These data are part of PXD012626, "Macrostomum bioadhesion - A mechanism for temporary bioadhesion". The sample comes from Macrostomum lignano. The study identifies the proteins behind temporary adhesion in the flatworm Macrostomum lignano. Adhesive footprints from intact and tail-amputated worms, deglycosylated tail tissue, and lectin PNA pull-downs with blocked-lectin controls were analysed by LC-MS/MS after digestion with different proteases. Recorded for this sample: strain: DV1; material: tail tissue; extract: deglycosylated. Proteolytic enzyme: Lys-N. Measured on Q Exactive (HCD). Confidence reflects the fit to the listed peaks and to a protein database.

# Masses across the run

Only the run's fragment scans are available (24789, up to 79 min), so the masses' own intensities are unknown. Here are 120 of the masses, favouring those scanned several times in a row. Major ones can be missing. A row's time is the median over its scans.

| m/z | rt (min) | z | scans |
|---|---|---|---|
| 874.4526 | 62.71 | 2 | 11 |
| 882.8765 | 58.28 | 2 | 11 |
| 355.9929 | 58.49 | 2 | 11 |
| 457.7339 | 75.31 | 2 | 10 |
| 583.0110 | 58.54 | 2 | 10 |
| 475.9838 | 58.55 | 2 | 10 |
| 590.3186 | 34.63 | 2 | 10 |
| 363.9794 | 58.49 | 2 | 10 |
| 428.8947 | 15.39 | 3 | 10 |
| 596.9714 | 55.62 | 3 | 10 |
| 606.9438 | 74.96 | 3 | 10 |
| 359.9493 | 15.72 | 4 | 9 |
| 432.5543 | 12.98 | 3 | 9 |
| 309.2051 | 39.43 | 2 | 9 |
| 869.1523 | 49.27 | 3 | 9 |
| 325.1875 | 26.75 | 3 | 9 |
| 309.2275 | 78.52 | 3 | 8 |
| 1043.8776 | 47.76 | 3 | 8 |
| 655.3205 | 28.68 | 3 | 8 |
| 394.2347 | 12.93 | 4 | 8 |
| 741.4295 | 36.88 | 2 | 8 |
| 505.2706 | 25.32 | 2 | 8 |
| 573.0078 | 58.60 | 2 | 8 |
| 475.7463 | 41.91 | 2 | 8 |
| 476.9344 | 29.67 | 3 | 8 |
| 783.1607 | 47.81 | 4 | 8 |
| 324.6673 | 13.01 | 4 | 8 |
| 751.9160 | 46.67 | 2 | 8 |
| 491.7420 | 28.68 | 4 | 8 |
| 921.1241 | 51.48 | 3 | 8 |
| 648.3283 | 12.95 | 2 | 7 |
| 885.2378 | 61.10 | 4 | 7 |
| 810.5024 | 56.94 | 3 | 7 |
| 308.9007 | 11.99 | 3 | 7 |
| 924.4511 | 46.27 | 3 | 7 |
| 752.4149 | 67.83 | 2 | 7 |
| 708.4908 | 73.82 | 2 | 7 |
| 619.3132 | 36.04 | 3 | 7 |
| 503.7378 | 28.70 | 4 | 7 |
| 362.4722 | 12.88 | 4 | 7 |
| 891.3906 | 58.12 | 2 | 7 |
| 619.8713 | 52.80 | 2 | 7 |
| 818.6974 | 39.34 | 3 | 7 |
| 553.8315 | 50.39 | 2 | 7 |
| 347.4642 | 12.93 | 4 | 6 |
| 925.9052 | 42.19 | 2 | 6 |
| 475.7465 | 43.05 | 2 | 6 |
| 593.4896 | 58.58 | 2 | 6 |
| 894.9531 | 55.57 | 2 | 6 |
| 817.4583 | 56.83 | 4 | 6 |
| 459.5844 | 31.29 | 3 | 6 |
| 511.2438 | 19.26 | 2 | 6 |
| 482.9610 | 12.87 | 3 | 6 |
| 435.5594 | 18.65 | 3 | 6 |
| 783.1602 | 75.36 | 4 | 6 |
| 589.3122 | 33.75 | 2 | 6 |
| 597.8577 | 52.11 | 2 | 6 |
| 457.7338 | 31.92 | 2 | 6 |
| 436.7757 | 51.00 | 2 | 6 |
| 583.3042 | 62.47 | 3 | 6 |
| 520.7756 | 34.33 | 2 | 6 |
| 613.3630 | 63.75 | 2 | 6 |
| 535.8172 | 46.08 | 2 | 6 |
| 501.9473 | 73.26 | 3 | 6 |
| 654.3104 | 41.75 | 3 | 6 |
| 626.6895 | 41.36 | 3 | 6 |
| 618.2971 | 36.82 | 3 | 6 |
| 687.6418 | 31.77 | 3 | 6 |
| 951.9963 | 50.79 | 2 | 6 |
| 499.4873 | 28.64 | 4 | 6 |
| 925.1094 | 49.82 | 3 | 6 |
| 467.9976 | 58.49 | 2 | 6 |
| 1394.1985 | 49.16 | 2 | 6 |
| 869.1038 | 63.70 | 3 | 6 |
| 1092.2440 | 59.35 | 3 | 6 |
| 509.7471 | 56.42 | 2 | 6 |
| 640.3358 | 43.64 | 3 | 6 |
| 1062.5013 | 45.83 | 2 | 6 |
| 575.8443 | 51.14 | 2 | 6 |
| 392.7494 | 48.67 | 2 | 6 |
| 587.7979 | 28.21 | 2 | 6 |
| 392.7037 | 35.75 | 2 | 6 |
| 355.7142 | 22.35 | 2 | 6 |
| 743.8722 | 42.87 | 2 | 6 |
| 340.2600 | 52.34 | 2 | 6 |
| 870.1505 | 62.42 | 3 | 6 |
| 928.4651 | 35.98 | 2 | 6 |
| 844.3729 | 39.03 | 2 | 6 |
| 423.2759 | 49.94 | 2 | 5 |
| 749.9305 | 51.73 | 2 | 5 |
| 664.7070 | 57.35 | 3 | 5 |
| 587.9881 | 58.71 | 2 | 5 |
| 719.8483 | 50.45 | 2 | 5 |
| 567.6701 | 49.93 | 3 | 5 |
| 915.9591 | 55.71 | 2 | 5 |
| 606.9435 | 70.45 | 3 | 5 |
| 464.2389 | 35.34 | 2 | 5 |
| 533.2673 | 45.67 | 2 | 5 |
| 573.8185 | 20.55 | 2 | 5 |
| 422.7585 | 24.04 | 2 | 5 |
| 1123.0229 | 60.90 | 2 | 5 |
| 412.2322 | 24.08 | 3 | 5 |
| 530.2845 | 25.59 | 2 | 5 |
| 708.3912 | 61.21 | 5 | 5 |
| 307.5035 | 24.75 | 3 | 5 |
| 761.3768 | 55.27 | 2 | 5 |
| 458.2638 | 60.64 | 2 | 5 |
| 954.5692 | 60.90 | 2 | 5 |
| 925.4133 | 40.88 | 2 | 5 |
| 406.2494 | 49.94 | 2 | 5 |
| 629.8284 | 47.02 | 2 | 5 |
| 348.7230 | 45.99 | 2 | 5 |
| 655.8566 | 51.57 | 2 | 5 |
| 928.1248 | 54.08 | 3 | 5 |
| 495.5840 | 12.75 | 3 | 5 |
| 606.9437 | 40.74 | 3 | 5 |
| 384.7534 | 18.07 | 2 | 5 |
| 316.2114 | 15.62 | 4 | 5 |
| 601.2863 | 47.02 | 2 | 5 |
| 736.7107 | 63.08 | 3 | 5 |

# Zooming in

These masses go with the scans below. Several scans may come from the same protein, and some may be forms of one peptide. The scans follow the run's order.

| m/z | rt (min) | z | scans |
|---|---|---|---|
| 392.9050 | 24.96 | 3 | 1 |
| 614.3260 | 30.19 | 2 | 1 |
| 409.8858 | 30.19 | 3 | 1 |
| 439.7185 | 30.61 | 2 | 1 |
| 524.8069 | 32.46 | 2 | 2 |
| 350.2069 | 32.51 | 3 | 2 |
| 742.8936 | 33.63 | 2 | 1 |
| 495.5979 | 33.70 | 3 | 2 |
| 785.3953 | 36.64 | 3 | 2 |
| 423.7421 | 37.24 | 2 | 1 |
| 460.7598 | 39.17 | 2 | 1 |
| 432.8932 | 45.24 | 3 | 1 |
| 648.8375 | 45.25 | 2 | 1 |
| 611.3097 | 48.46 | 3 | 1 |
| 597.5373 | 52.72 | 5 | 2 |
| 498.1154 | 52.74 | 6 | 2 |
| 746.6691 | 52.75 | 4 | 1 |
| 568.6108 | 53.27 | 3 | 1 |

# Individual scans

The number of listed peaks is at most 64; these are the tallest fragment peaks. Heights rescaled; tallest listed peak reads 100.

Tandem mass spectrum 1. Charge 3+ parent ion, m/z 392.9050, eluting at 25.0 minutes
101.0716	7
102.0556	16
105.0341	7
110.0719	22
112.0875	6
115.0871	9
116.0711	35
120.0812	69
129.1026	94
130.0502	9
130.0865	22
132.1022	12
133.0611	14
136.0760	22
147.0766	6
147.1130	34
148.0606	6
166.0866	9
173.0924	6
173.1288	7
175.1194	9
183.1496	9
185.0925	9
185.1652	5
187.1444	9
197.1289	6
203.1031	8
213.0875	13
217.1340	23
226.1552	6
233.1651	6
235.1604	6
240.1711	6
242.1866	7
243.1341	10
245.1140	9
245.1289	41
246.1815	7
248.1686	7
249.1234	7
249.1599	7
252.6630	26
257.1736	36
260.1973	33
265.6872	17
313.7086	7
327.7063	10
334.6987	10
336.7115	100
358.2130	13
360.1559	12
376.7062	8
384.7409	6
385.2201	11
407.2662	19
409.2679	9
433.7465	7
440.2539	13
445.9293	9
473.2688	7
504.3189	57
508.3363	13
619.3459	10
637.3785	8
Matched peaks:
ion	m/z
y1 +K	147.1130
y2 +L	260.1973
y3 +F	407.2662
y4 +P	504.3189
y4++	252.6630
y5 +D	619.3459
b2++ +KK	129.1026
y1-NH3	130.0865
y2-H2O	242.1866
b2-NH3	240.1711
internal PFL	358.2130
internal DPF	360.1559
imm. F	120.0812
Shortlist:
  KKTTVDPFLK (0.99)

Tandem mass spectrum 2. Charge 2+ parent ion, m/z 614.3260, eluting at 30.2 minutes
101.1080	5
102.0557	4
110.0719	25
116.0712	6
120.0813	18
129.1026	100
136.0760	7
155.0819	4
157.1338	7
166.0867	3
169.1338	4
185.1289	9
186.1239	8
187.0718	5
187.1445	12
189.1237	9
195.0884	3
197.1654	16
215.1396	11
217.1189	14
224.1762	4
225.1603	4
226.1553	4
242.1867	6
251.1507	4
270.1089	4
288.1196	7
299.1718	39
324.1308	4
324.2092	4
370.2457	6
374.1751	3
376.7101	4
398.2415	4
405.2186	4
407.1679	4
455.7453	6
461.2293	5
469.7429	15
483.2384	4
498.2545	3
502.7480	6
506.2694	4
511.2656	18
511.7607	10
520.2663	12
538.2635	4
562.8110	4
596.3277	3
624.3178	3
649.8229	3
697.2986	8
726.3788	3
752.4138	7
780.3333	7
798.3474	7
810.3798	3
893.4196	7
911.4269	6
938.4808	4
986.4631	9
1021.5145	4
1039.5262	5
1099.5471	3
Matched peaks:
ion	m/z
y2 +LG	189.1237
y7	726.3788
y9 +ME	986.4631
y10 +I	1099.5471
b2 +KI	242.1867
b6	752.4138
b6++	376.7101
b7++ +G	405.2186
b8 +E	938.4808
b8++	469.7429
b9 +T	1039.5262
b9++	520.2663
b2-H2O	224.1762
b2-NH3	225.1603
b5-H2O++	299.1718
b8-NH3++	461.2293
b9-H2O	1021.5145
b9-H2O++	511.2656
a1	101.1080
internal GET-H2O	270.1089
internal GET	288.1196
internal HGE	324.1308
internal IME	374.1751
imm. E	102.0557
imm. H	110.0719
Shortlist:
  KIMELHGETLG (0.99)

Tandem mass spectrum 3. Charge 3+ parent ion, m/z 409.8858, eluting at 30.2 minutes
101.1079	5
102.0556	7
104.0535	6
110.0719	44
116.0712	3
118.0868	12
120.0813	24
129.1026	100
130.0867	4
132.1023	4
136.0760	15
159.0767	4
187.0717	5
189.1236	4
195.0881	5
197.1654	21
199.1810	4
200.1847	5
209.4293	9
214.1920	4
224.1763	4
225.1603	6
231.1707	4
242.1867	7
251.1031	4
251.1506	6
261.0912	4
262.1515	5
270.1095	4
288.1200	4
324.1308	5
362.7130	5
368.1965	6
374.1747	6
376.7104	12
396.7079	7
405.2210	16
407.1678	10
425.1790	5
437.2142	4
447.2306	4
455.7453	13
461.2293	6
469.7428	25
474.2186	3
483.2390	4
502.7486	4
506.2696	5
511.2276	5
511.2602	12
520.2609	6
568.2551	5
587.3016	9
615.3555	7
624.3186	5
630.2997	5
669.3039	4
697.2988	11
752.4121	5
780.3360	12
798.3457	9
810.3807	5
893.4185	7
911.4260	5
Same neutral mass as scan 2, in a different charge state and at about the same time. Shared peaks include that scan's b2, b6, b6++, b7++, b8++, b9++ and y2.
Matched peaks:
ion	m/z
y2 +LG	189.1236
b2 +KI	242.1867
b5 +MEL	615.3555
b6 +H	752.4121
b6++	376.7104
b7++ +G	405.2210
b8++ +E	469.7428
b9++ +T	520.2609
b2-H2O	224.1763
b2-NH3	225.1603
b6-NH3++	368.1965
b7-NH3++	396.7079
b8-NH3++	461.2293
b9-H2O++	511.2602
a1	101.1079
a2	214.1920
internal GET-H2O	270.1095
internal GET	288.1200
internal HGE	324.1308
internal IME	374.1747
internal HGET	425.1790
internal ELHG	437.2142
imm. E	102.0556
imm. M	104.0535
imm. H	110.0719
Shortlist:
  KIMELHGETLG (0.99)

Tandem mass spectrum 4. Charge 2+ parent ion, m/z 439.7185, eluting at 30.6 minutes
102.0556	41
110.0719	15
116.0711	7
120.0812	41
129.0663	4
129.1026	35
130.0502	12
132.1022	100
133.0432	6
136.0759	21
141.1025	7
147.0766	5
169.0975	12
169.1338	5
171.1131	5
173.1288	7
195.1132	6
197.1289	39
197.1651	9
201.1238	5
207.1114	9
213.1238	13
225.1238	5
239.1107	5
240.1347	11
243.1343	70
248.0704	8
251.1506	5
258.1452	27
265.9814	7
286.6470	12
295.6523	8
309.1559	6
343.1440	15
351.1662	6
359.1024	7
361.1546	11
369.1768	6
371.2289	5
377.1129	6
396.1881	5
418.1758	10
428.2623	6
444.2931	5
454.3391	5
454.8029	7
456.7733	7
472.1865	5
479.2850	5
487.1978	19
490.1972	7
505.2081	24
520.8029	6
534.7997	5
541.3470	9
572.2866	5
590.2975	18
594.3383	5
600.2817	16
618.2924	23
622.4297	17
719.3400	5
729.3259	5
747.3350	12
Matched peaks:
ion	m/z
y1 +L	132.1022
b2 +KE	258.1452
b3 +C[+57.0215]	418.1758
b4 +S	505.2081
b5 +I	618.2924
b6 +E	747.3350
y2-H2O	243.1343
b2-H2O	240.1347
b4-H2O	487.1978
b5-H2O	600.2817
b6-H2O	729.3259
a5	590.2975
a6	719.3400
internal C[+57.0215]SI-H2O	343.1440
internal EC[+57.0215]S-H2O	359.1024
internal C[+57.0215]SI	361.1546
internal EC[+57.0215]S	377.1129
internal EC[+57.0215]SI	490.1972
imm. E	102.0556
imm. C(cam)	133.0432
Shortlist:
  KEC[+57.0215]SIEL (0.99)

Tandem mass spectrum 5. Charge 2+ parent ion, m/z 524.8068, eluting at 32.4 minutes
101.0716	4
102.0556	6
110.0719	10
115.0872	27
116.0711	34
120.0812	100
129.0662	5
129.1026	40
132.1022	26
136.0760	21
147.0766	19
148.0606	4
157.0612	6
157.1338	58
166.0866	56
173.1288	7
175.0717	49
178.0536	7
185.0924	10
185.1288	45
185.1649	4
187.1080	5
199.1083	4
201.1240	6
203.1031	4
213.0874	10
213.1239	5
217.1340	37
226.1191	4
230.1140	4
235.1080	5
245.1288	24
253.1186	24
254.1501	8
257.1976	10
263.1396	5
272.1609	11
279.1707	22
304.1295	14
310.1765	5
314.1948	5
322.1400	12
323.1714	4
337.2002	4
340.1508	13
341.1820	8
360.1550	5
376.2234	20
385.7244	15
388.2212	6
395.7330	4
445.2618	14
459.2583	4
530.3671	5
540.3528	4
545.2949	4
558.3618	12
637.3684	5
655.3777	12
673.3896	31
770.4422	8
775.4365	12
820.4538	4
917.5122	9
Compared with scan 1, the neutral mass is about 128.09 Da lighter. Shifted by that mass: scan 1's y2 to 132.1022 (y1 here), y3 to 279.1707 (y2 here), y4 to 376.2234 (y3 here).
Matched peaks:
ion	m/z
y1 +L	132.1022
y2 +F	279.1707
y3 +P	376.2234
b2 +KK	257.1976
b5 +TTV	558.3618
b6 +D	673.3896
b6++	337.2002
b7 +P	770.4422
b7++	385.7244
b8 +F	917.5122
b8++	459.2583
b5-H2O	540.3528
b6-H2O	655.3777
a5	530.3671
internal DPF	360.1550
imm. F	120.0812
Shortlist:
  KKTTVDPFL (0.99)

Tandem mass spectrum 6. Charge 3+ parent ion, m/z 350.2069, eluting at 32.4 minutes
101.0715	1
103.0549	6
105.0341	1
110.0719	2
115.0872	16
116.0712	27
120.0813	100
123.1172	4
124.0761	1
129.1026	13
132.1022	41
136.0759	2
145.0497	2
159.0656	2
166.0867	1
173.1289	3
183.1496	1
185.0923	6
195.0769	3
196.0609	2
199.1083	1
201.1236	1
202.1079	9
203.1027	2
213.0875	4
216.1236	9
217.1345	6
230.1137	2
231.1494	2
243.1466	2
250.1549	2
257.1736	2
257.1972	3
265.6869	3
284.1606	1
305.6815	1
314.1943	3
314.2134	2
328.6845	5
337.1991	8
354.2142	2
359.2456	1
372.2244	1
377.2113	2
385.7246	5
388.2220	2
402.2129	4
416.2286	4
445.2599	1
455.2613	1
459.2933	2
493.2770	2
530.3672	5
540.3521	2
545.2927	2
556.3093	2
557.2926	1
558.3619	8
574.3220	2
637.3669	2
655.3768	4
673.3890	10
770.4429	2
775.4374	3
Same neutral mass as scan 5, at another charge and at about the same time. Shared peaks include that scan's b2, b5, b6, b6++, b7, b7++ and y1.
Matched peaks:
ion	m/z
y1 +L	132.1022
b2 +KK	257.1972
b2++	129.1026
b4 +TT	459.2933
b5 +V	558.3619
b6 +D	673.3890
b6++	337.1991
b7 +P	770.4429
b7++	385.7246
b5-H2O	540.3521
b6-H2O	655.3768
b6-NH3++	328.6845
b7-NH3++	377.2113
a5	530.3672
internal TV-CO	173.1289
internal DP-CO	185.0923
internal TV	201.1236
internal TT	203.1027
internal DP	213.0875
imm. F	120.0813
Shortlist:
  KKTTVDPFL (0.99)

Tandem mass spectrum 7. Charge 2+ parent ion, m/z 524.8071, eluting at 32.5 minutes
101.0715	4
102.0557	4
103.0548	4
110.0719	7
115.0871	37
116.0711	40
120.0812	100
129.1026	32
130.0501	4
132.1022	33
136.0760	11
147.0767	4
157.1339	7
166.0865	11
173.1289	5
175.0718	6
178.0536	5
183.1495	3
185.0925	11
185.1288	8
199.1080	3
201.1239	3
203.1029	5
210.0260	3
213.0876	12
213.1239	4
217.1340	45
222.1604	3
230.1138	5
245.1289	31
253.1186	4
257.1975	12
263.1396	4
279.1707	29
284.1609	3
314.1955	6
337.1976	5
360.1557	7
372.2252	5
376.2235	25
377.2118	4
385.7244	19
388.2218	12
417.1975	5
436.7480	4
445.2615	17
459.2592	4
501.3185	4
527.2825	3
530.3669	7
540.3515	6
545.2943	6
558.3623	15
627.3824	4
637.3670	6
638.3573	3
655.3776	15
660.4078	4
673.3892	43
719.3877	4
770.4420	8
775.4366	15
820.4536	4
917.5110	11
Same precursor as scan 5 and at about the same time. Recurring here: that scan's b6++, b7, b7++, b8, b8++, y1, y2 and y3.
Matched peaks:
ion	m/z
y1 +L	132.1022
y2 +F	279.1707
y3 +P	376.2235
b2 +KK	257.1975
b5 +TTV	558.3623
b6 +D	673.3892
b6++	337.1976
b7 +P	770.4420
b7++	385.7244
b8 +F	917.5110
b8++	459.2592
b5-H2O	540.3515
b6-H2O	655.3776
b7-NH3++	377.2118
a5	530.3669
internal TV-CO	173.1289
internal DP-CO	185.0925
internal TV	201.1239
internal TT	203.1029
internal DP	213.0876
internal PF-CO	217.1340
internal PF	245.1289
internal DPF	360.1557
internal TTVD	417.1975
imm. F	120.0812
Shortlist:
  KKTTVDPFL (0.99)

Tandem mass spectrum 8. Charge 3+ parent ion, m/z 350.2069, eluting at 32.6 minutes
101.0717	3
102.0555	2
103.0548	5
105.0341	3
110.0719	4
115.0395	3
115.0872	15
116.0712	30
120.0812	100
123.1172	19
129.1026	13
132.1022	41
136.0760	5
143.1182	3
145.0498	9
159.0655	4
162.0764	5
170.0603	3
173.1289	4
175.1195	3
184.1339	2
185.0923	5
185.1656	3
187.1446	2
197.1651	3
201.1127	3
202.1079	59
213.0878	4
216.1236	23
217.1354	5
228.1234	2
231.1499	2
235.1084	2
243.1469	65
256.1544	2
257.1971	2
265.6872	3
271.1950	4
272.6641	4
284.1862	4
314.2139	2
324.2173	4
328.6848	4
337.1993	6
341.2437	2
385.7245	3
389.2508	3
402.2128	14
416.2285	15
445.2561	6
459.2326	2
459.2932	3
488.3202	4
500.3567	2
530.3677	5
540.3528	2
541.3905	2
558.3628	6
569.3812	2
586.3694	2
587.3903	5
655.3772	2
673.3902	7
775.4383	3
The same precursor as scan 6 and at about the same time. The peaks in common include that scan's b2, b2++, b4, b5, b6, b6++, b7++ and y1.
Matched peaks:
ion	m/z
y1 +L	132.1022
b2 +KK	257.1971
b2++	129.1026
b4 +TT	459.2932
b5 +V	558.3628
b6 +D	673.3902
b6++	337.1993
b7++ +P	385.7245
b5-H2O	540.3528
b6-H2O	655.3772
b6-NH3++	328.6848
a5	530.3677
imm. F	120.0812
Shortlist:
  KKTTVDPFL (0.99)

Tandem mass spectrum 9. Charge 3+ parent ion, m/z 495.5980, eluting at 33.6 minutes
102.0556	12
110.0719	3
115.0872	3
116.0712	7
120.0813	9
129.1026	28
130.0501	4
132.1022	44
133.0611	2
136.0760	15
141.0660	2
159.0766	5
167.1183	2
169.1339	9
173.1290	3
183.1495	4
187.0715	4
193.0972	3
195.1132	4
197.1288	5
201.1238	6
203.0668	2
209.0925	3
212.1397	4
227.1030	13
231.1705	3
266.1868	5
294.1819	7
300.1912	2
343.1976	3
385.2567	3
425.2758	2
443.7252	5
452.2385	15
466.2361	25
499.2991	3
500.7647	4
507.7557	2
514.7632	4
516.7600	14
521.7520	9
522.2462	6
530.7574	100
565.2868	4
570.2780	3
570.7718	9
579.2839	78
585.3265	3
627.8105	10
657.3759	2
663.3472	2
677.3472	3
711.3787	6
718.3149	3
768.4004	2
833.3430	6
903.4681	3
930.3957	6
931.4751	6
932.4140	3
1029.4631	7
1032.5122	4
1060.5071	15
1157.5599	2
Matched peaks:
ion	m/z
y1 +L	132.1022
y2 +V	231.1705
y4 +PP	425.2758
b3 +KVD	343.1976
b4 +R	499.2991
b6 +PD	711.3787
b7 +G	768.4004
b8++ +Y	466.2361
b9 +E	1060.5071
b9++	530.7574
b10 +P	1157.5599
b10++	579.2839
b11++ +P	627.8105
b12++ +V	677.3472
b9-H2O++	521.7520
b9-NH3++	522.2462
b10-H2O++	570.2780
b10-NH3++	570.7718
a9	1032.5122
internal PP-CO	167.1183
internal PV-CO	169.1339
internal PP	195.1132
internal PV	197.1288
internal EP-H2O	209.0925
internal EP	227.1030
internal PPV	294.1819
imm. E	102.0556
imm. Y	136.0760
Shortlist:
  KVDRPDGYEPPVL (0.99)

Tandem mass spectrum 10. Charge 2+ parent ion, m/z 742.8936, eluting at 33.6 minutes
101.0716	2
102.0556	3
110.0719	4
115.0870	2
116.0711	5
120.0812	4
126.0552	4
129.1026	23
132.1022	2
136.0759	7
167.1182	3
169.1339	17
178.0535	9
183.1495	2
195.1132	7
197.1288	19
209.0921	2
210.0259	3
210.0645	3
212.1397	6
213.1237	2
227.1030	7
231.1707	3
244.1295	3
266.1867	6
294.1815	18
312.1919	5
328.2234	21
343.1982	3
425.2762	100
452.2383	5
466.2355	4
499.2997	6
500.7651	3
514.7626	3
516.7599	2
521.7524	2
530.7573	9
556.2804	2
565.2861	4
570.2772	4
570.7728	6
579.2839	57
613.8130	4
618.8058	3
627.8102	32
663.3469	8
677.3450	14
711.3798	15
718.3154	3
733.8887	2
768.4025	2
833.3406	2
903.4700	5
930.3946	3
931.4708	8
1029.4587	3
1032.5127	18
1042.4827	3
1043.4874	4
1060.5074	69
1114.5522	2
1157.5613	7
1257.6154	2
The same neutral mass as scan 9, in a different charge state and at about the same time. Recurring here: scan 9's b9++, b10, b10++, b11++, b12++, y1, y2 and y4.
Matched peaks:
ion	m/z
y1 +L	132.1022
y2 +V	231.1707
y3 +P	328.2234
y4 +P	425.2762
y11	1257.6154
b3 +KVD	343.1982
b4 +R	499.2997
b6 +PD	711.3798
b7 +G	768.4025
b8 +Y	931.4708
b8++	466.2355
b9 +E	1060.5074
b9++	530.7573
b10 +P	1157.5613
b10++	579.2839
b11++ +P	627.8102
b12++ +V	677.3450
b9-NH3	1043.4874
b9-H2O++	521.7524
b10-H2O++	570.2772
b10-NH3++	570.7728
b11-H2O++	618.8058
a8	903.4700
a9	1032.5127
prec-H2O++	733.8887
internal PP-CO	167.1182
internal PV-CO	169.1339
internal PP	195.1132
internal PV	197.1288
internal EP-H2O	209.0921
internal EP	227.1030
internal PPV	294.1815
imm. E	102.0556
imm. Y	136.0759
Shortlist:
  KVDRPDGYEPPVL (0.99)

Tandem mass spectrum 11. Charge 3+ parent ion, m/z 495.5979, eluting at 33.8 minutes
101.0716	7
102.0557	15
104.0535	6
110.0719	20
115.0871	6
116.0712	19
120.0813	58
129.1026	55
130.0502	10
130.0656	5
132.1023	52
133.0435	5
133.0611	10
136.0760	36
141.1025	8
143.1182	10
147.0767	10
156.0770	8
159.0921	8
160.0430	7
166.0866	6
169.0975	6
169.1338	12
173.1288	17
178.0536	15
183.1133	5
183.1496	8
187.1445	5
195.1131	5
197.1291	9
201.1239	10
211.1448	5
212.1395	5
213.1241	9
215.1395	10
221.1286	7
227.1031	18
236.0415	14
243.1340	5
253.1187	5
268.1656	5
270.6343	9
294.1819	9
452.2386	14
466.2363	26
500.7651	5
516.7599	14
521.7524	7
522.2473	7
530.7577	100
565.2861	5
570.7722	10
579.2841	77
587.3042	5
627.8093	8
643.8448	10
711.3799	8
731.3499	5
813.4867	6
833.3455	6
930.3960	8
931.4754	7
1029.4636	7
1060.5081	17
The same precursor as scan 9 and at about the same time. The peaks in common include that scan's b6, b8++, b9, b9++, b10++, b11++ and y1.
Matched peaks:
ion	m/z
y1 +L	132.1023
b6	711.3799
b8++ +GY	466.2363
b9 +E	1060.5081
b9++	530.7577
b10++ +P	579.2841
b11++ +P	627.8093
b2-NH3	211.1448
b9-H2O++	521.7524
b9-NH3++	522.2473
b10-NH3++	570.7722
internal PPV	294.1819
imm. E	102.0557
imm. Y	136.0760
Shortlist:
  KVDRPDGYEPPVL (0.99)

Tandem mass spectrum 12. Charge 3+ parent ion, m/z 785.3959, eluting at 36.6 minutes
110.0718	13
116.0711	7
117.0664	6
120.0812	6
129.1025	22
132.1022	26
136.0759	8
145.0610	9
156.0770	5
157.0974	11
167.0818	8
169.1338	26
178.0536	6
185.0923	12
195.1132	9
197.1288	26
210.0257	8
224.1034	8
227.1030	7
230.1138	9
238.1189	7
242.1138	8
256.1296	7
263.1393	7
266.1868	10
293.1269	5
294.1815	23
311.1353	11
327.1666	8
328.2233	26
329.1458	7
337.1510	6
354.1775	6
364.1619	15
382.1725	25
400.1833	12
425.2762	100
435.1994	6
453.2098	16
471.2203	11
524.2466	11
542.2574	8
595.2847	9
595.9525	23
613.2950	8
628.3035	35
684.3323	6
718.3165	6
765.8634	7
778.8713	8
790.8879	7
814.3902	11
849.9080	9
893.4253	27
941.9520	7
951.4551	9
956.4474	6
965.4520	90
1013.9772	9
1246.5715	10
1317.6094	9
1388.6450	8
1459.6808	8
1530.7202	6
Relative to scan 10, the neutral mass is about 869.39 Da heavier. Recurring here: that scan's y1, y3 and y4. Moved by the same mass, divided by the ion's charge: scan 10's b9++ to 965.4520 (b20++ here), b10++ to 1013.9772 (b21++ here).
Matched peaks:
ion	m/z
y1 +L	132.1022
y3 +PV	328.2233
y4 +P	425.2762
b2 +SG	145.0610
b3 +P	242.1138
b4 +S	329.1458
b5 +A	400.1833
b6 +A	471.2203
b7 +A	542.2574
b8 +A	613.2950
b9 +A	684.3323
b17++	790.8879
b20++ +GYE	965.4520
b21++ +P	1013.9772
b3-H2O	224.1034
b4-H2O	311.1353
b5-H2O	382.1725
b6-H2O	453.2098
b7-H2O	524.2466
b8-H2O	595.2847
b20-H2O++	956.4474
a2	117.0664
internal PS-CO	157.0974
internal PS-H2O	167.0818
internal PV-CO	169.1338
internal PS	185.0923
internal PP	195.1132
internal PV	197.1288
internal EP	227.1030
internal SAA	230.1138
internal PSA-H2O	238.1189
internal PSA	256.1296
internal PPV	294.1815
internal PSAA	327.1666
imm. Y	136.0759
Shortlist:
  SGPSAAAAAGEKVDRPDGYEPPVL (0.99)

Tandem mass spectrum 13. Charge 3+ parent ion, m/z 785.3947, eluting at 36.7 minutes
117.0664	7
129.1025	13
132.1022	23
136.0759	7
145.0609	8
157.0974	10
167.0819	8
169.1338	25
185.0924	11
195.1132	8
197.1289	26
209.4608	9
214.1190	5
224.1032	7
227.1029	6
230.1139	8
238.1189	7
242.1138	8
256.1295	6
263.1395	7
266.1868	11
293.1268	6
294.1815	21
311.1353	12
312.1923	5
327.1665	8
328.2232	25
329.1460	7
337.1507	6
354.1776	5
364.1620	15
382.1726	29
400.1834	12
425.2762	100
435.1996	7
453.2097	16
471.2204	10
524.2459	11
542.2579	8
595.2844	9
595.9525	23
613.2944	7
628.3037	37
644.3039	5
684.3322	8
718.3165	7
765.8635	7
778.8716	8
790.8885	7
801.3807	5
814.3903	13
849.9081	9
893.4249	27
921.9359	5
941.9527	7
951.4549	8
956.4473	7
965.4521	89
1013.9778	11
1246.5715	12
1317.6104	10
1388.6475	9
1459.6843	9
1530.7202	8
The same precursor as scan 12 and at about the same time. The peaks in common include scan 12's b8, b9, b17++, b20++, b21++, y1, y3 and y4.
Matched peaks:
ion	m/z
y1 +L	132.1022
y3 +PV	328.2232
y4 +P	425.2762
b2 +SG	145.0609
b3 +P	242.1138
b4 +S	329.1460
b5 +A	400.1834
b6 +A	471.2204
b7 +A	542.2579
b8 +A	613.2944
b9 +A	684.3322
b17++	790.8885
b20++ +GYE	965.4521
b21++ +P	1013.9778
b3-H2O	224.1032
b4-H2O	311.1353
b5-H2O	382.1726
b6-H2O	453.2097
b7-H2O	524.2459
b8-H2O	595.2844
b20-H2O++	956.4473
a2	117.0664
a3	214.1190
internal PS-CO	157.0974
internal PS-H2O	167.0819
internal PV-CO	169.1338
internal PS	185.0924
internal PP	195.1132
internal PV	197.1289
internal EP	227.1029
internal SAA	230.1139
internal PSA-H2O	238.1189
internal PSA	256.1295
internal PPV	294.1815
internal PSAA	327.1665
imm. Y	136.0759
Shortlist:
  SGPSAAAAAGEKVDRPDGYEPPVL (0.99)

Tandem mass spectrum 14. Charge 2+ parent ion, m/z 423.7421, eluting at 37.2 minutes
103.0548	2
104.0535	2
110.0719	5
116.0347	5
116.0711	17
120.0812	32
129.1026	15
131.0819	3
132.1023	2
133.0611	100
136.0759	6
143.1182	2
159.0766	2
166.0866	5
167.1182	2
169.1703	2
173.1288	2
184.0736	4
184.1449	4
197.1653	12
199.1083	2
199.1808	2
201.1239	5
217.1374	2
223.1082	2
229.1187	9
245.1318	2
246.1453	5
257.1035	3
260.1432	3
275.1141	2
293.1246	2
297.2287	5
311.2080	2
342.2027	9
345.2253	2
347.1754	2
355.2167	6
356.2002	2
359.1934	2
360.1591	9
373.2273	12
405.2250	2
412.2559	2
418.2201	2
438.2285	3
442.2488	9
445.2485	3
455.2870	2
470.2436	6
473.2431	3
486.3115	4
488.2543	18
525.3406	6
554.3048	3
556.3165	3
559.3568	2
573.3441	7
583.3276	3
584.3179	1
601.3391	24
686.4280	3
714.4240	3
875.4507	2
Matched peaks:
ion	m/z
y1 +N	133.0611
y2 +I	246.1453
b2 +KM	260.1432
b3 +L	373.2273
b4 +D	488.2543
b5 +I	601.3391
b6 +I	714.4240
y1-NH3	116.0347
y2-NH3	229.1187
y3-NH3	342.2027
b3-H2O	355.2167
b3-NH3	356.2002
b4-H2O	470.2436
b5-H2O	583.3276
b5-NH3	584.3179
a5	573.3441
a6	686.4280
internal ML-CO	217.1374
internal ML	245.1318
internal MLD	360.1591
internal LDII	455.2870
internal MLDI	473.2431
imm. M	104.0535
Shortlist:
  KMLDIIN (0.95)

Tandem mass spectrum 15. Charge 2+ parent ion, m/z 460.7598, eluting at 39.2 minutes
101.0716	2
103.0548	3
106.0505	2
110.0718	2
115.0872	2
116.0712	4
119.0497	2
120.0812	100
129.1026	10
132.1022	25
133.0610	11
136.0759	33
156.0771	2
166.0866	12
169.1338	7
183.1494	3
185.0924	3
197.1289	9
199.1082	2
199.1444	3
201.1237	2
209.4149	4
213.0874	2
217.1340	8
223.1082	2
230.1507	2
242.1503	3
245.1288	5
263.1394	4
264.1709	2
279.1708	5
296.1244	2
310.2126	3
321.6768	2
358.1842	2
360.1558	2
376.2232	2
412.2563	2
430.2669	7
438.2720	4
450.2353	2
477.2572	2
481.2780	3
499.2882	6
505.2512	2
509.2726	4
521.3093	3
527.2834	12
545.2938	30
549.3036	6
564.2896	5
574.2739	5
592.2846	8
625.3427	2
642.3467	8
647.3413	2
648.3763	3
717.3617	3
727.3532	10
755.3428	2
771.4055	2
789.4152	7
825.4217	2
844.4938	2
Relative to scan 6, this peptide measures about 128.09 Da lighter. Recurring here: that scan's y1. Moved by the same mass, divided by the ion's charge: that scan's b5 to 430.2669 (b4 here), b6 to 545.2938 (b5 here), b7 to 642.3467 (b6 here), b7++ to 321.6768 (b6++ here).
Matched peaks:
ion	m/z
y1 +L	132.1022
y2 +F	279.1708
y3 +P	376.2232
b2 +KT	230.1507
b4 +TV	430.2669
b5 +D	545.2938
b6 +P	642.3467
b6++	321.6768
b7 +F	789.4152
b4-H2O	412.2563
b5-H2O	527.2834
b7-H2O	771.4055
internal DP-CO	185.0924
internal TV	201.1237
internal DP	213.0874
internal PF-CO	217.1340
internal PF	245.1288
internal DPF	360.1558
imm. F	120.0812
Shortlist:
  KTTVDPFL (0.99)

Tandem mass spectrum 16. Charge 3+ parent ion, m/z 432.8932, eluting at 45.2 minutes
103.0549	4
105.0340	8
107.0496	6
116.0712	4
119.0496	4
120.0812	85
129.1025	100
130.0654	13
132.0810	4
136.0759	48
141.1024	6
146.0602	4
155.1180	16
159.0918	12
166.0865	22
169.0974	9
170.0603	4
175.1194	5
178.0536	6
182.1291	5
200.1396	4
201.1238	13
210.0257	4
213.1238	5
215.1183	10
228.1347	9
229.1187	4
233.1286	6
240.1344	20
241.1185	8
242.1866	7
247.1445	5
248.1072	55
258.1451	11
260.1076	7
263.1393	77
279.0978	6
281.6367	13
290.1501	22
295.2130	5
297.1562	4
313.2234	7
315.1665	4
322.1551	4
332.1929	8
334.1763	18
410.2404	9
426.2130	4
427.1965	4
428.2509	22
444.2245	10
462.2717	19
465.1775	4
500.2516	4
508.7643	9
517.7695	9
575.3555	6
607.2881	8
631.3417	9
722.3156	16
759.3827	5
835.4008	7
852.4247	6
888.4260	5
Matched peaks:
ion	m/z
y1 +F	166.0865
y2 +P	263.1393
y3 +A	334.1763
y4 +K	462.2717
y5 +I	575.3555
b2 +KE	258.1451
b3 +W	444.2245
b4 +Y	607.2881
b5 +D	722.3156
b6 +I	835.4008
b8++ +KA	517.7695
b2-H2O	240.1344
b2-NH3	241.1185
b3-H2O	426.2130
b3-NH3	427.1965
b8-H2O++	508.7643
internal AP-CO	141.1024
internal AP	169.0974
internal KA	200.1396
internal DI-CO	201.1238
internal DI	229.1187
internal IK	242.1866
internal YD	279.0978
internal IKA	313.2234
internal DIKA	428.2509
internal WYD	465.1775
imm. F	120.0812
imm. Y	136.0759
imm. W	159.0918
Shortlist:
  KEWYDIKAPF (0.99)

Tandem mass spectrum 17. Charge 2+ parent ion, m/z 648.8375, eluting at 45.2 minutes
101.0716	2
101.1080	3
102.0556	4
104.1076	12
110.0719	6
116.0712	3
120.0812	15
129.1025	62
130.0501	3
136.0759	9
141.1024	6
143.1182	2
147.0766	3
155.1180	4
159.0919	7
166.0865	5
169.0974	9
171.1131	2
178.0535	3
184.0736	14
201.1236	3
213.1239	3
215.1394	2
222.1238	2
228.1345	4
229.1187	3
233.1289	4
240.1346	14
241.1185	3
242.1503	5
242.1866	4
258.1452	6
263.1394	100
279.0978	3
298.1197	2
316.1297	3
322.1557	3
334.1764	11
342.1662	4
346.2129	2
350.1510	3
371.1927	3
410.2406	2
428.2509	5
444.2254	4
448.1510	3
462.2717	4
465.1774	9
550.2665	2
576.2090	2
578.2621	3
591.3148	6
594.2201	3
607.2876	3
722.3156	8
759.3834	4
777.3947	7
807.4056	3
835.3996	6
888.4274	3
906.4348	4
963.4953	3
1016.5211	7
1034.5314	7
The same neutral mass as scan 16, in a different charge state and at about the same time. The peaks in common include that scan's b3, b4, b5, b6, y1, y2, y3 and y4.
Matched peaks:
ion	m/z
y1 +F	166.0865
y2 +P	263.1394
y3 +A	334.1764
y4 +K	462.2717
b2 +KE	258.1452
b3 +W	444.2254
b4 +Y	607.2876
b5 +D	722.3156
b6 +I	835.3996
b7 +K	963.4953
b8 +A	1034.5314
b2-H2O	240.1346
b2-NH3	241.1185
b8-H2O	1016.5211
a1	101.1080
a6	807.4056
internal AP-CO	141.1024
internal AP	169.0974
internal DI-CO	201.1236
internal DI	229.1187
internal IK	242.1866
internal YD	279.0978
internal EW-H2O	298.1197
internal EW	316.1297
internal WY-CO	322.1557
internal WY	350.1510
internal DIKA	428.2509
internal WYD	465.1774
internal WYDI	578.2621
internal EWYD	594.2201
imm. E	102.0556
imm. F	120.0812
imm. Y	136.0759
imm. W	159.0919
Shortlist:
  KEWYDIKAPF (0.99)

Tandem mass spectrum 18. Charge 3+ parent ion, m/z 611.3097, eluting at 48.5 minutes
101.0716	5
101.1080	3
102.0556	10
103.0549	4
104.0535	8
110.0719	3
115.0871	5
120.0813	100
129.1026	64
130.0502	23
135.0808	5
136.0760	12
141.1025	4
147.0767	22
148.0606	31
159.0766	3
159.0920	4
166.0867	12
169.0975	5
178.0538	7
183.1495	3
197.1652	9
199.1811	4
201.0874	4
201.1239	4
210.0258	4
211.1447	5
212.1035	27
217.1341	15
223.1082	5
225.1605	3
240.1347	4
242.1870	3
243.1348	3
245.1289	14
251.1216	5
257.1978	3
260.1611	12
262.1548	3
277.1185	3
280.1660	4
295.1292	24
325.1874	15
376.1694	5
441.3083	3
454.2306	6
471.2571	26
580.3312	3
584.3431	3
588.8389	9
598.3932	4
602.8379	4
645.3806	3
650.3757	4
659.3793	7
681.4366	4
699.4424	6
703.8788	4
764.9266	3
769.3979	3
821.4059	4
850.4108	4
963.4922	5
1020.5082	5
Matched peaks:
ion	m/z
y1 +E	148.0606
y2 +F	295.1292
b2 +KK	257.1978
b2++	129.1026
b6	850.4108
b7 +I	963.4922
b11++	703.8788
b12++ +M	769.3979
y1-H2O	130.0502
y2-H2O	277.1185
a1	101.1080
internal AP-CO	141.1025
internal AP	169.0975
internal PF-CO	217.1341
internal IK	242.1870
internal PF	245.1289
internal PFM	376.1694
imm. E	102.0556
imm. M	104.0535
imm. F	120.0813
imm. Y	136.0760
imm. W	159.0920
Shortlist:
  KKEWYDIKAPFMFE (0.90)

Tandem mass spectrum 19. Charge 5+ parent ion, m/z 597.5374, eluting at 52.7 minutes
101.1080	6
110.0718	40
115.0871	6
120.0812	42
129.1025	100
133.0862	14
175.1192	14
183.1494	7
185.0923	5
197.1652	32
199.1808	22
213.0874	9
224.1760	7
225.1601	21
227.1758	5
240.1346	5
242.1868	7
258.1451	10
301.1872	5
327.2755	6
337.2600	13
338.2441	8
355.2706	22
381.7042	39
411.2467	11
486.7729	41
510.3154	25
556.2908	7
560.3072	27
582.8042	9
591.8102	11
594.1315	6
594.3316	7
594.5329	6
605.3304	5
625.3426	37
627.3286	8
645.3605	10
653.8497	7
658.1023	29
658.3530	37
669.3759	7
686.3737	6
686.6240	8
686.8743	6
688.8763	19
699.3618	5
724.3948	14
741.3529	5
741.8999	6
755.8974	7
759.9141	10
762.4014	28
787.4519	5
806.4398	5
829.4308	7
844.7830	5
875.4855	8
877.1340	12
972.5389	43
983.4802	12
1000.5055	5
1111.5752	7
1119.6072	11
Matched peaks:
ion	m/z
y1 +R	175.1192
y3 +HV	411.2467
y4 +V	510.3154
y5 +D	625.3426
y6 +H	762.4014
y6++	381.7042
y7 +L	875.4855
y8 +P	972.5389
y8++	486.7729
y9 +F	1119.6072
y9++	560.3072
y11++ +GI	645.3605
y12++ +S	688.8763
y13++ +A	724.3948
y14++ +A	759.9141
y22+++	806.4398
y23+++ +D	844.7830
y24+++ +P	877.1340
b2 +KL	242.1868
b3 +I	355.2706
b12++	669.3759
b2-H2O	224.1760
b2-NH3	225.1601
b3-H2O	337.2600
b3-NH3	338.2441
a1	101.1080
a3	327.2755
prec-NH3^5	594.1315
internal PD-CO	185.0923
internal LI-CO	199.1808
internal PD	213.0874
internal LI	227.1758
internal EK-H2O	240.1346
internal EK	258.1451
internal PLHDVH	699.3618
imm. H	110.0718
imm. F	120.0812
prec-NH3^5 isotope	594.3316
prec-NH3^5 2nd isotope	594.5329
Shortlist:
  KLIPDSIGRDIEKAASGIFPLHDVHVR (0.99)

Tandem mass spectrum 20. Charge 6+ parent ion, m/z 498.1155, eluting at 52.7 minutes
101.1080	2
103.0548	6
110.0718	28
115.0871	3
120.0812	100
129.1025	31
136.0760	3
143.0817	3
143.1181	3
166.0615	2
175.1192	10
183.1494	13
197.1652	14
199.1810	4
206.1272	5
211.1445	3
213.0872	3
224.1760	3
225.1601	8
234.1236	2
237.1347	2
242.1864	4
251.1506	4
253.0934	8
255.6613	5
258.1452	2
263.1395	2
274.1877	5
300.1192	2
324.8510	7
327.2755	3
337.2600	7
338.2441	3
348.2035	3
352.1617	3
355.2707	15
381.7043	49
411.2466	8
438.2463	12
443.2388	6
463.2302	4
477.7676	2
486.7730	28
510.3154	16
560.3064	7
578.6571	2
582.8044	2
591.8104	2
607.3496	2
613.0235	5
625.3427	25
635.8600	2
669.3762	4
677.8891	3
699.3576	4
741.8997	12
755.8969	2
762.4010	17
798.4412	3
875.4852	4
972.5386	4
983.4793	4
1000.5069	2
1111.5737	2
The same neutral mass as scan 19, in a different charge state and at about the same time. The peaks in common include scan 19's y4, y5, y6, y6++, y7, y8, y8++ and y9++.
Matched peaks:
ion	m/z
y1 +R	175.1192
y2 +V	274.1877
y3 +H	411.2466
y3++	206.1272
y4 +V	510.3154
y4++	255.6613
y5 +D	625.3427
y6 +H	762.4010
y6++	381.7043
y7 +L	875.4852
y7++	438.2463
y8 +P	972.5386
y8++	486.7730
y8+++	324.8510
y9++ +F	560.3064
b2 +KL	242.1864
b3 +I	355.2707
b12++	669.3762
y8-H2O++	477.7676
b2-H2O	224.1760
b2-NH3	225.1601
b3-H2O	337.2600
b3-NH3	338.2441
a1	101.1080
a3	327.2755
internal AA-CO	115.0871
internal AA	143.0817
internal IP-CO	183.1494
internal IP	211.1445
internal PD	213.0872
internal VH	237.1347
internal LH	251.1506
internal HD	253.0934
internal EK	258.1452
internal PDS	300.1192
internal PLH	348.2035
internal HDV	352.1617
internal PLHD	463.2302
internal PLHDVH	699.3576
imm. H	110.0718
imm. F	120.0812
Shortlist:
  KLIPDSIGRDIEKAASGIFPLHDVHVR (0.90)

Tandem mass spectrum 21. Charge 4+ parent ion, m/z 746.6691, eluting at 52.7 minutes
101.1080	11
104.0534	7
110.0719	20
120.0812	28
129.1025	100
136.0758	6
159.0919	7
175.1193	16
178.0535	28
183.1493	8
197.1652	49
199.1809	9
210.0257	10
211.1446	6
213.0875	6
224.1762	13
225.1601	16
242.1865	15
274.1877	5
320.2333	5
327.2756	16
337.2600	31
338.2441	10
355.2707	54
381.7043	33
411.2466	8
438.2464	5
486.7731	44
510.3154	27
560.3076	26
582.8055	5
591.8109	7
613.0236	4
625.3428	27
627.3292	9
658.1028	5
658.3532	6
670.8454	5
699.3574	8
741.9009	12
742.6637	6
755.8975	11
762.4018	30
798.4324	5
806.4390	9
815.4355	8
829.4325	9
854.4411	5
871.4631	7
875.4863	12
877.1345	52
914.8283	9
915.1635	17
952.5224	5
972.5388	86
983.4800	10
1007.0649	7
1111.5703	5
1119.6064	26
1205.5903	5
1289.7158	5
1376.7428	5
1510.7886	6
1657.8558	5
Same neutral mass as scan 20, at another charge and at about the same time. The peaks in common include that scan's y5, y6, y6++, y7, y7++, y8, y8++ and y9++.
Matched peaks:
ion	m/z
y1 +R	175.1193
y2 +V	274.1877
y3 +H	411.2466
y4 +V	510.3154
y5 +D	625.3428
y6 +H	762.4018
y6++	381.7043
y7 +L	875.4863
y7++	438.2464
y8 +P	972.5388
y8++	486.7731
y9 +F	1119.6064
y9++	560.3076
y11 +GI	1289.7158
y12 +S	1376.7428
y22+++	806.4390
y24+++ +PD	877.1345
y24++++	658.1028
y25+++ +I	914.8283
y26+++ +L	952.5224
b2 +KL	242.1865
b3 +I	355.2707
b2-H2O	224.1762
b2-NH3	225.1601
b3-H2O	337.2600
b3-NH3	338.2441
a1	101.1080
a3	327.2756
internal IP-CO	183.1493
internal IP	211.1446
internal PD	213.0875
internal PLHDVH	699.3574
imm. H	110.0719
imm. F	120.0812
y24++++ isotope	658.3532
y25+++ isotope	915.1635
Shortlist:
  KLIPDSIGRDIEKAASGIFPLHDVHVR (0.99)

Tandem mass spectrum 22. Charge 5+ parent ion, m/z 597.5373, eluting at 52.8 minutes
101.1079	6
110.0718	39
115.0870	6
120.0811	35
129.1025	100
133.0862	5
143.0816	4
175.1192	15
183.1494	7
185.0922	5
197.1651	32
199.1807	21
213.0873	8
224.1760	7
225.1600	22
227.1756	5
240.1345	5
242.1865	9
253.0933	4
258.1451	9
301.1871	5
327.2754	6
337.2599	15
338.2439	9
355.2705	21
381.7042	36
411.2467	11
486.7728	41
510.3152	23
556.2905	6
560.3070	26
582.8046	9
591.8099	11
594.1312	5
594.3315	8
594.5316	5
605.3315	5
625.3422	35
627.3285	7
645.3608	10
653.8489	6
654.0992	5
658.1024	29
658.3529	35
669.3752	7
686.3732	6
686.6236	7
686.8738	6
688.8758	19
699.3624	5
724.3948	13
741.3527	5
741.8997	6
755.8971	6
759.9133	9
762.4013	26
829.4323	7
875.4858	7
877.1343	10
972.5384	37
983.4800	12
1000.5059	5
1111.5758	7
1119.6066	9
Same precursor as scan 19 and at about the same time. The peaks in common include scan 19's y8++, y9, y9++, y11++, y12++, y13++, y14++ and y24+++.
Matched peaks:
ion	m/z
y1 +R	175.1192
y3 +HV	411.2467
y4 +V	510.3152
y5 +D	625.3422
y6 +H	762.4013
y6++	381.7042
y7 +L	875.4858
y8 +P	972.5384
y8++	486.7728
y9 +F	1119.6066
y9++	560.3070
y11++ +GI	645.3608
y12++ +S	688.8758
y13++ +A	724.3948
y14++ +A	759.9133
y24+++	877.1343
b2 +KL	242.1865
b3 +I	355.2705
b12++	669.3752
b2-H2O	224.1760
b2-NH3	225.1600
b3-H2O	337.2599
b3-NH3	338.2439
a1	101.1079
a3	327.2754
prec-NH3^5	594.1312
internal AA-CO	115.0870
internal AA	143.0816
internal PD-CO	185.0922
internal LI-CO	199.1807
internal PD	213.0873
internal LI	227.1756
internal EK-H2O	240.1345
internal HD	253.0933
internal EK	258.1451
internal PLHDVH	699.3624
imm. H	110.0718
imm. F	120.0811
prec-NH3^5 isotope	594.3315
prec-NH3^5 2nd isotope	594.5316
Shortlist:
  KLIPDSIGRDIEKAASGIFPLHDVHVR (0.99)

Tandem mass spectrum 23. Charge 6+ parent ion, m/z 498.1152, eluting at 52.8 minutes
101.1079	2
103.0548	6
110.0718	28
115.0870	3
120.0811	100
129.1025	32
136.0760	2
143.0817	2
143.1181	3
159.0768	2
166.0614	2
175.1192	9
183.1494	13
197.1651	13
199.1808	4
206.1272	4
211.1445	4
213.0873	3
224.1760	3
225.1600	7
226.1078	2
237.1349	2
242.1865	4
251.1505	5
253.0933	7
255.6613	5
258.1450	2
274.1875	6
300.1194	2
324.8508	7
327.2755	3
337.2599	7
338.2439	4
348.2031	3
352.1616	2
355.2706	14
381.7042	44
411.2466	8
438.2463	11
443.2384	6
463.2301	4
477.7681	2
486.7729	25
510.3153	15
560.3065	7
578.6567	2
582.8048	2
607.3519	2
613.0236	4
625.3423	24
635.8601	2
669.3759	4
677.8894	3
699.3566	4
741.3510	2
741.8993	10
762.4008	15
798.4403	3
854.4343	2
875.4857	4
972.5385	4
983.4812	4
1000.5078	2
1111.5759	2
Same neutral mass as scan 21, at another charge and at about the same time. Shared peaks include that scan's y5, y6, y6++, y7, y7++, y8, y8++ and y9++.
Matched peaks:
ion	m/z
y1 +R	175.1192
y2 +V	274.1875
y3 +H	411.2466
y3++	206.1272
y4 +V	510.3153
y4++	255.6613
y5 +D	625.3423
y6 +H	762.4008
y6++	381.7042
y7 +L	875.4857
y7++	438.2463
y8 +P	972.5385
y8++	486.7729
y8+++	324.8508
y9++ +F	560.3065
b2 +KL	242.1865
b3 +I	355.2706
b12++	669.3759
y8-H2O++	477.7681
b2-H2O	224.1760
b2-NH3	225.1600
b3-H2O	337.2599
b3-NH3	338.2439
a1	101.1079
a3	327.2755
internal AA-CO	115.0870
internal AA	143.0817
internal AS	159.0768
internal IP-CO	183.1494
internal IP	211.1445
internal PD	213.0873
internal VH	237.1349
internal LH	251.1505
internal HD	253.0933
internal EK	258.1450
internal PDS	300.1194
internal PLH	348.2031
internal HDV	352.1616
internal PLHD	463.2301
internal PLHDVH	699.3566
imm. H	110.0718
imm. F	120.0811
Shortlist:
  KLIPDSIGRDIEKAASGIFPLHDVHVR (0.90)

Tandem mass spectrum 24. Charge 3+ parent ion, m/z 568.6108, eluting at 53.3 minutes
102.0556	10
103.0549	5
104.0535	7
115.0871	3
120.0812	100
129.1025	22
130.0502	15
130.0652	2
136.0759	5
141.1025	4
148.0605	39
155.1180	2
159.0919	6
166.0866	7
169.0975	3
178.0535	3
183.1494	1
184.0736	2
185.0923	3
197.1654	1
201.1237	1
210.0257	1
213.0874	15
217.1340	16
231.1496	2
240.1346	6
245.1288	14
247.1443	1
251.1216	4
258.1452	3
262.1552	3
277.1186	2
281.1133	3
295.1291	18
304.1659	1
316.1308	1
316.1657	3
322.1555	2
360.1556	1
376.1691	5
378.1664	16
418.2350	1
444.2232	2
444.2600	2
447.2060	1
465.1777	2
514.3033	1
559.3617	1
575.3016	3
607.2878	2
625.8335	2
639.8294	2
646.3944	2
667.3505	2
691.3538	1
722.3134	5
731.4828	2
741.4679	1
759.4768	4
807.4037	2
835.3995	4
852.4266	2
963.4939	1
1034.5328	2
Relative to scan 18, this peptide measures about 128.10 Da lighter. The peaks in common include scan 18's y1 and y2. Moved by the same mass, divided by the ion's charge: scan 18's b6 to 722.3134 (b5 here), b7 to 835.3995 (b6 here), b11++ to 639.8294 (b10++ here).
Matched peaks:
ion	m/z
y1 +E	148.0605
y2 +F	295.1291
b2 +KE	258.1452
b3 +W	444.2232
b4 +Y	607.2878
b5 +D	722.3134
b6 +I	835.3995
b7 +K	963.4939
b8 +A	1034.5328
b10++ +PF	639.8294
y1-H2O	130.0502
y2-H2O	277.1186
b2-H2O	240.1346
a6	807.4037
internal AP-CO	141.1025
internal AP	169.0975
internal PF-CO	217.1340
internal PF	245.1288
internal EW	316.1308
internal APF	316.1657
internal PFM	376.1691
internal KAPF	444.2600
internal APFM	447.2060
internal WYD	465.1777
imm. E	102.0556
imm. M	104.0535
imm. F	120.0812
imm. Y	136.0759
imm. W	159.0919
Shortlist:
  KEWYDIKAPFMFE (0.99)

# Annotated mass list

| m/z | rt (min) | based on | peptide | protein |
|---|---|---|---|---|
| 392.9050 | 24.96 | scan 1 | KKTTVDPFLK | 40S ribosomal protein S3a (A0A267GAM0) |
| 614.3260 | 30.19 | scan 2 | KIMELHGETLG | 40S ribosomal protein S3a (A0A267GAM0) |
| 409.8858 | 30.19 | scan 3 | KIMELHGETLG | 40S ribosomal protein S3a (A0A267GAM0) |
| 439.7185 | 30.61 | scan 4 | KEC[+57.0215]SIEL | 40S ribosomal protein S3a (A0A267GAM0) |
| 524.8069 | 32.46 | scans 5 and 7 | KKTTVDPFL | 40S ribosomal protein S3a (A0A267GAM0) |
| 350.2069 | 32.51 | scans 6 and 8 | KKTTVDPFL | 40S ribosomal protein S3a (A0A267GAM0) |
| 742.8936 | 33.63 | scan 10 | KVDRPDGYEPPVL | 40S ribosomal protein S3a (A0A267GAM0) |
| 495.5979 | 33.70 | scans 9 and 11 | KVDRPDGYEPPVL | 40S ribosomal protein S3a (A0A267GAM0) |
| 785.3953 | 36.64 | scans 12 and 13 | SGPSAAAAAGEKVDRPDGYEPPVL | 40S ribosomal protein S3a (A0A267GAM0) |
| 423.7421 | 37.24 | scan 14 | KMLDIIN | 40S ribosomal protein S3a (A0A267GAM0) |
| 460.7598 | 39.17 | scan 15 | KTTVDPFL | 40S ribosomal protein S3a (A0A267GAM0) |
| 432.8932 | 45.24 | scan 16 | KEWYDIKAPF | 40S ribosomal protein S3a (A0A267GAM0) |
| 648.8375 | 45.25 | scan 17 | KEWYDIKAPF | 40S ribosomal protein S3a (A0A267GAM0) |
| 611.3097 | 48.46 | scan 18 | KKEWYDIKAPFMFE | 40S ribosomal protein S3a (A0A267GAM0) |
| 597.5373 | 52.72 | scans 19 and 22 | KLIPDSIGRDIEKAASGIFPLHDVHVR | 40S ribosomal protein S3a (A0A267GAM0) |
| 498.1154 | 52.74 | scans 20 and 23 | KLIPDSIGRDIEKAASGIFPLHDVHVR | 40S ribosomal protein S3a (A0A267GAM0) |
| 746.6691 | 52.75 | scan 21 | KLIPDSIGRDIEKAASGIFPLHDVHVR | 40S ribosomal protein S3a (A0A267GAM0) |
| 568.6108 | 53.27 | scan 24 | KEWYDIKAPFMFE | 40S ribosomal protein S3a (A0A267GAM0) |

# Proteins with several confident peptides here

- Scans 1, 2, 3, 4, 5, 6, 7, 8, 9, 10, 11, 12, 13, 14, 15, 16, 17, 18, 19, 20, 21, 22, 23 and 24: 12 peptides of 40S ribosomal protein S3a (BOX15_Mlig032962g1, A0A267GAM0). These scans cover residues 17-39, 168-181, 187-213 and 227-261 of its 264 residues.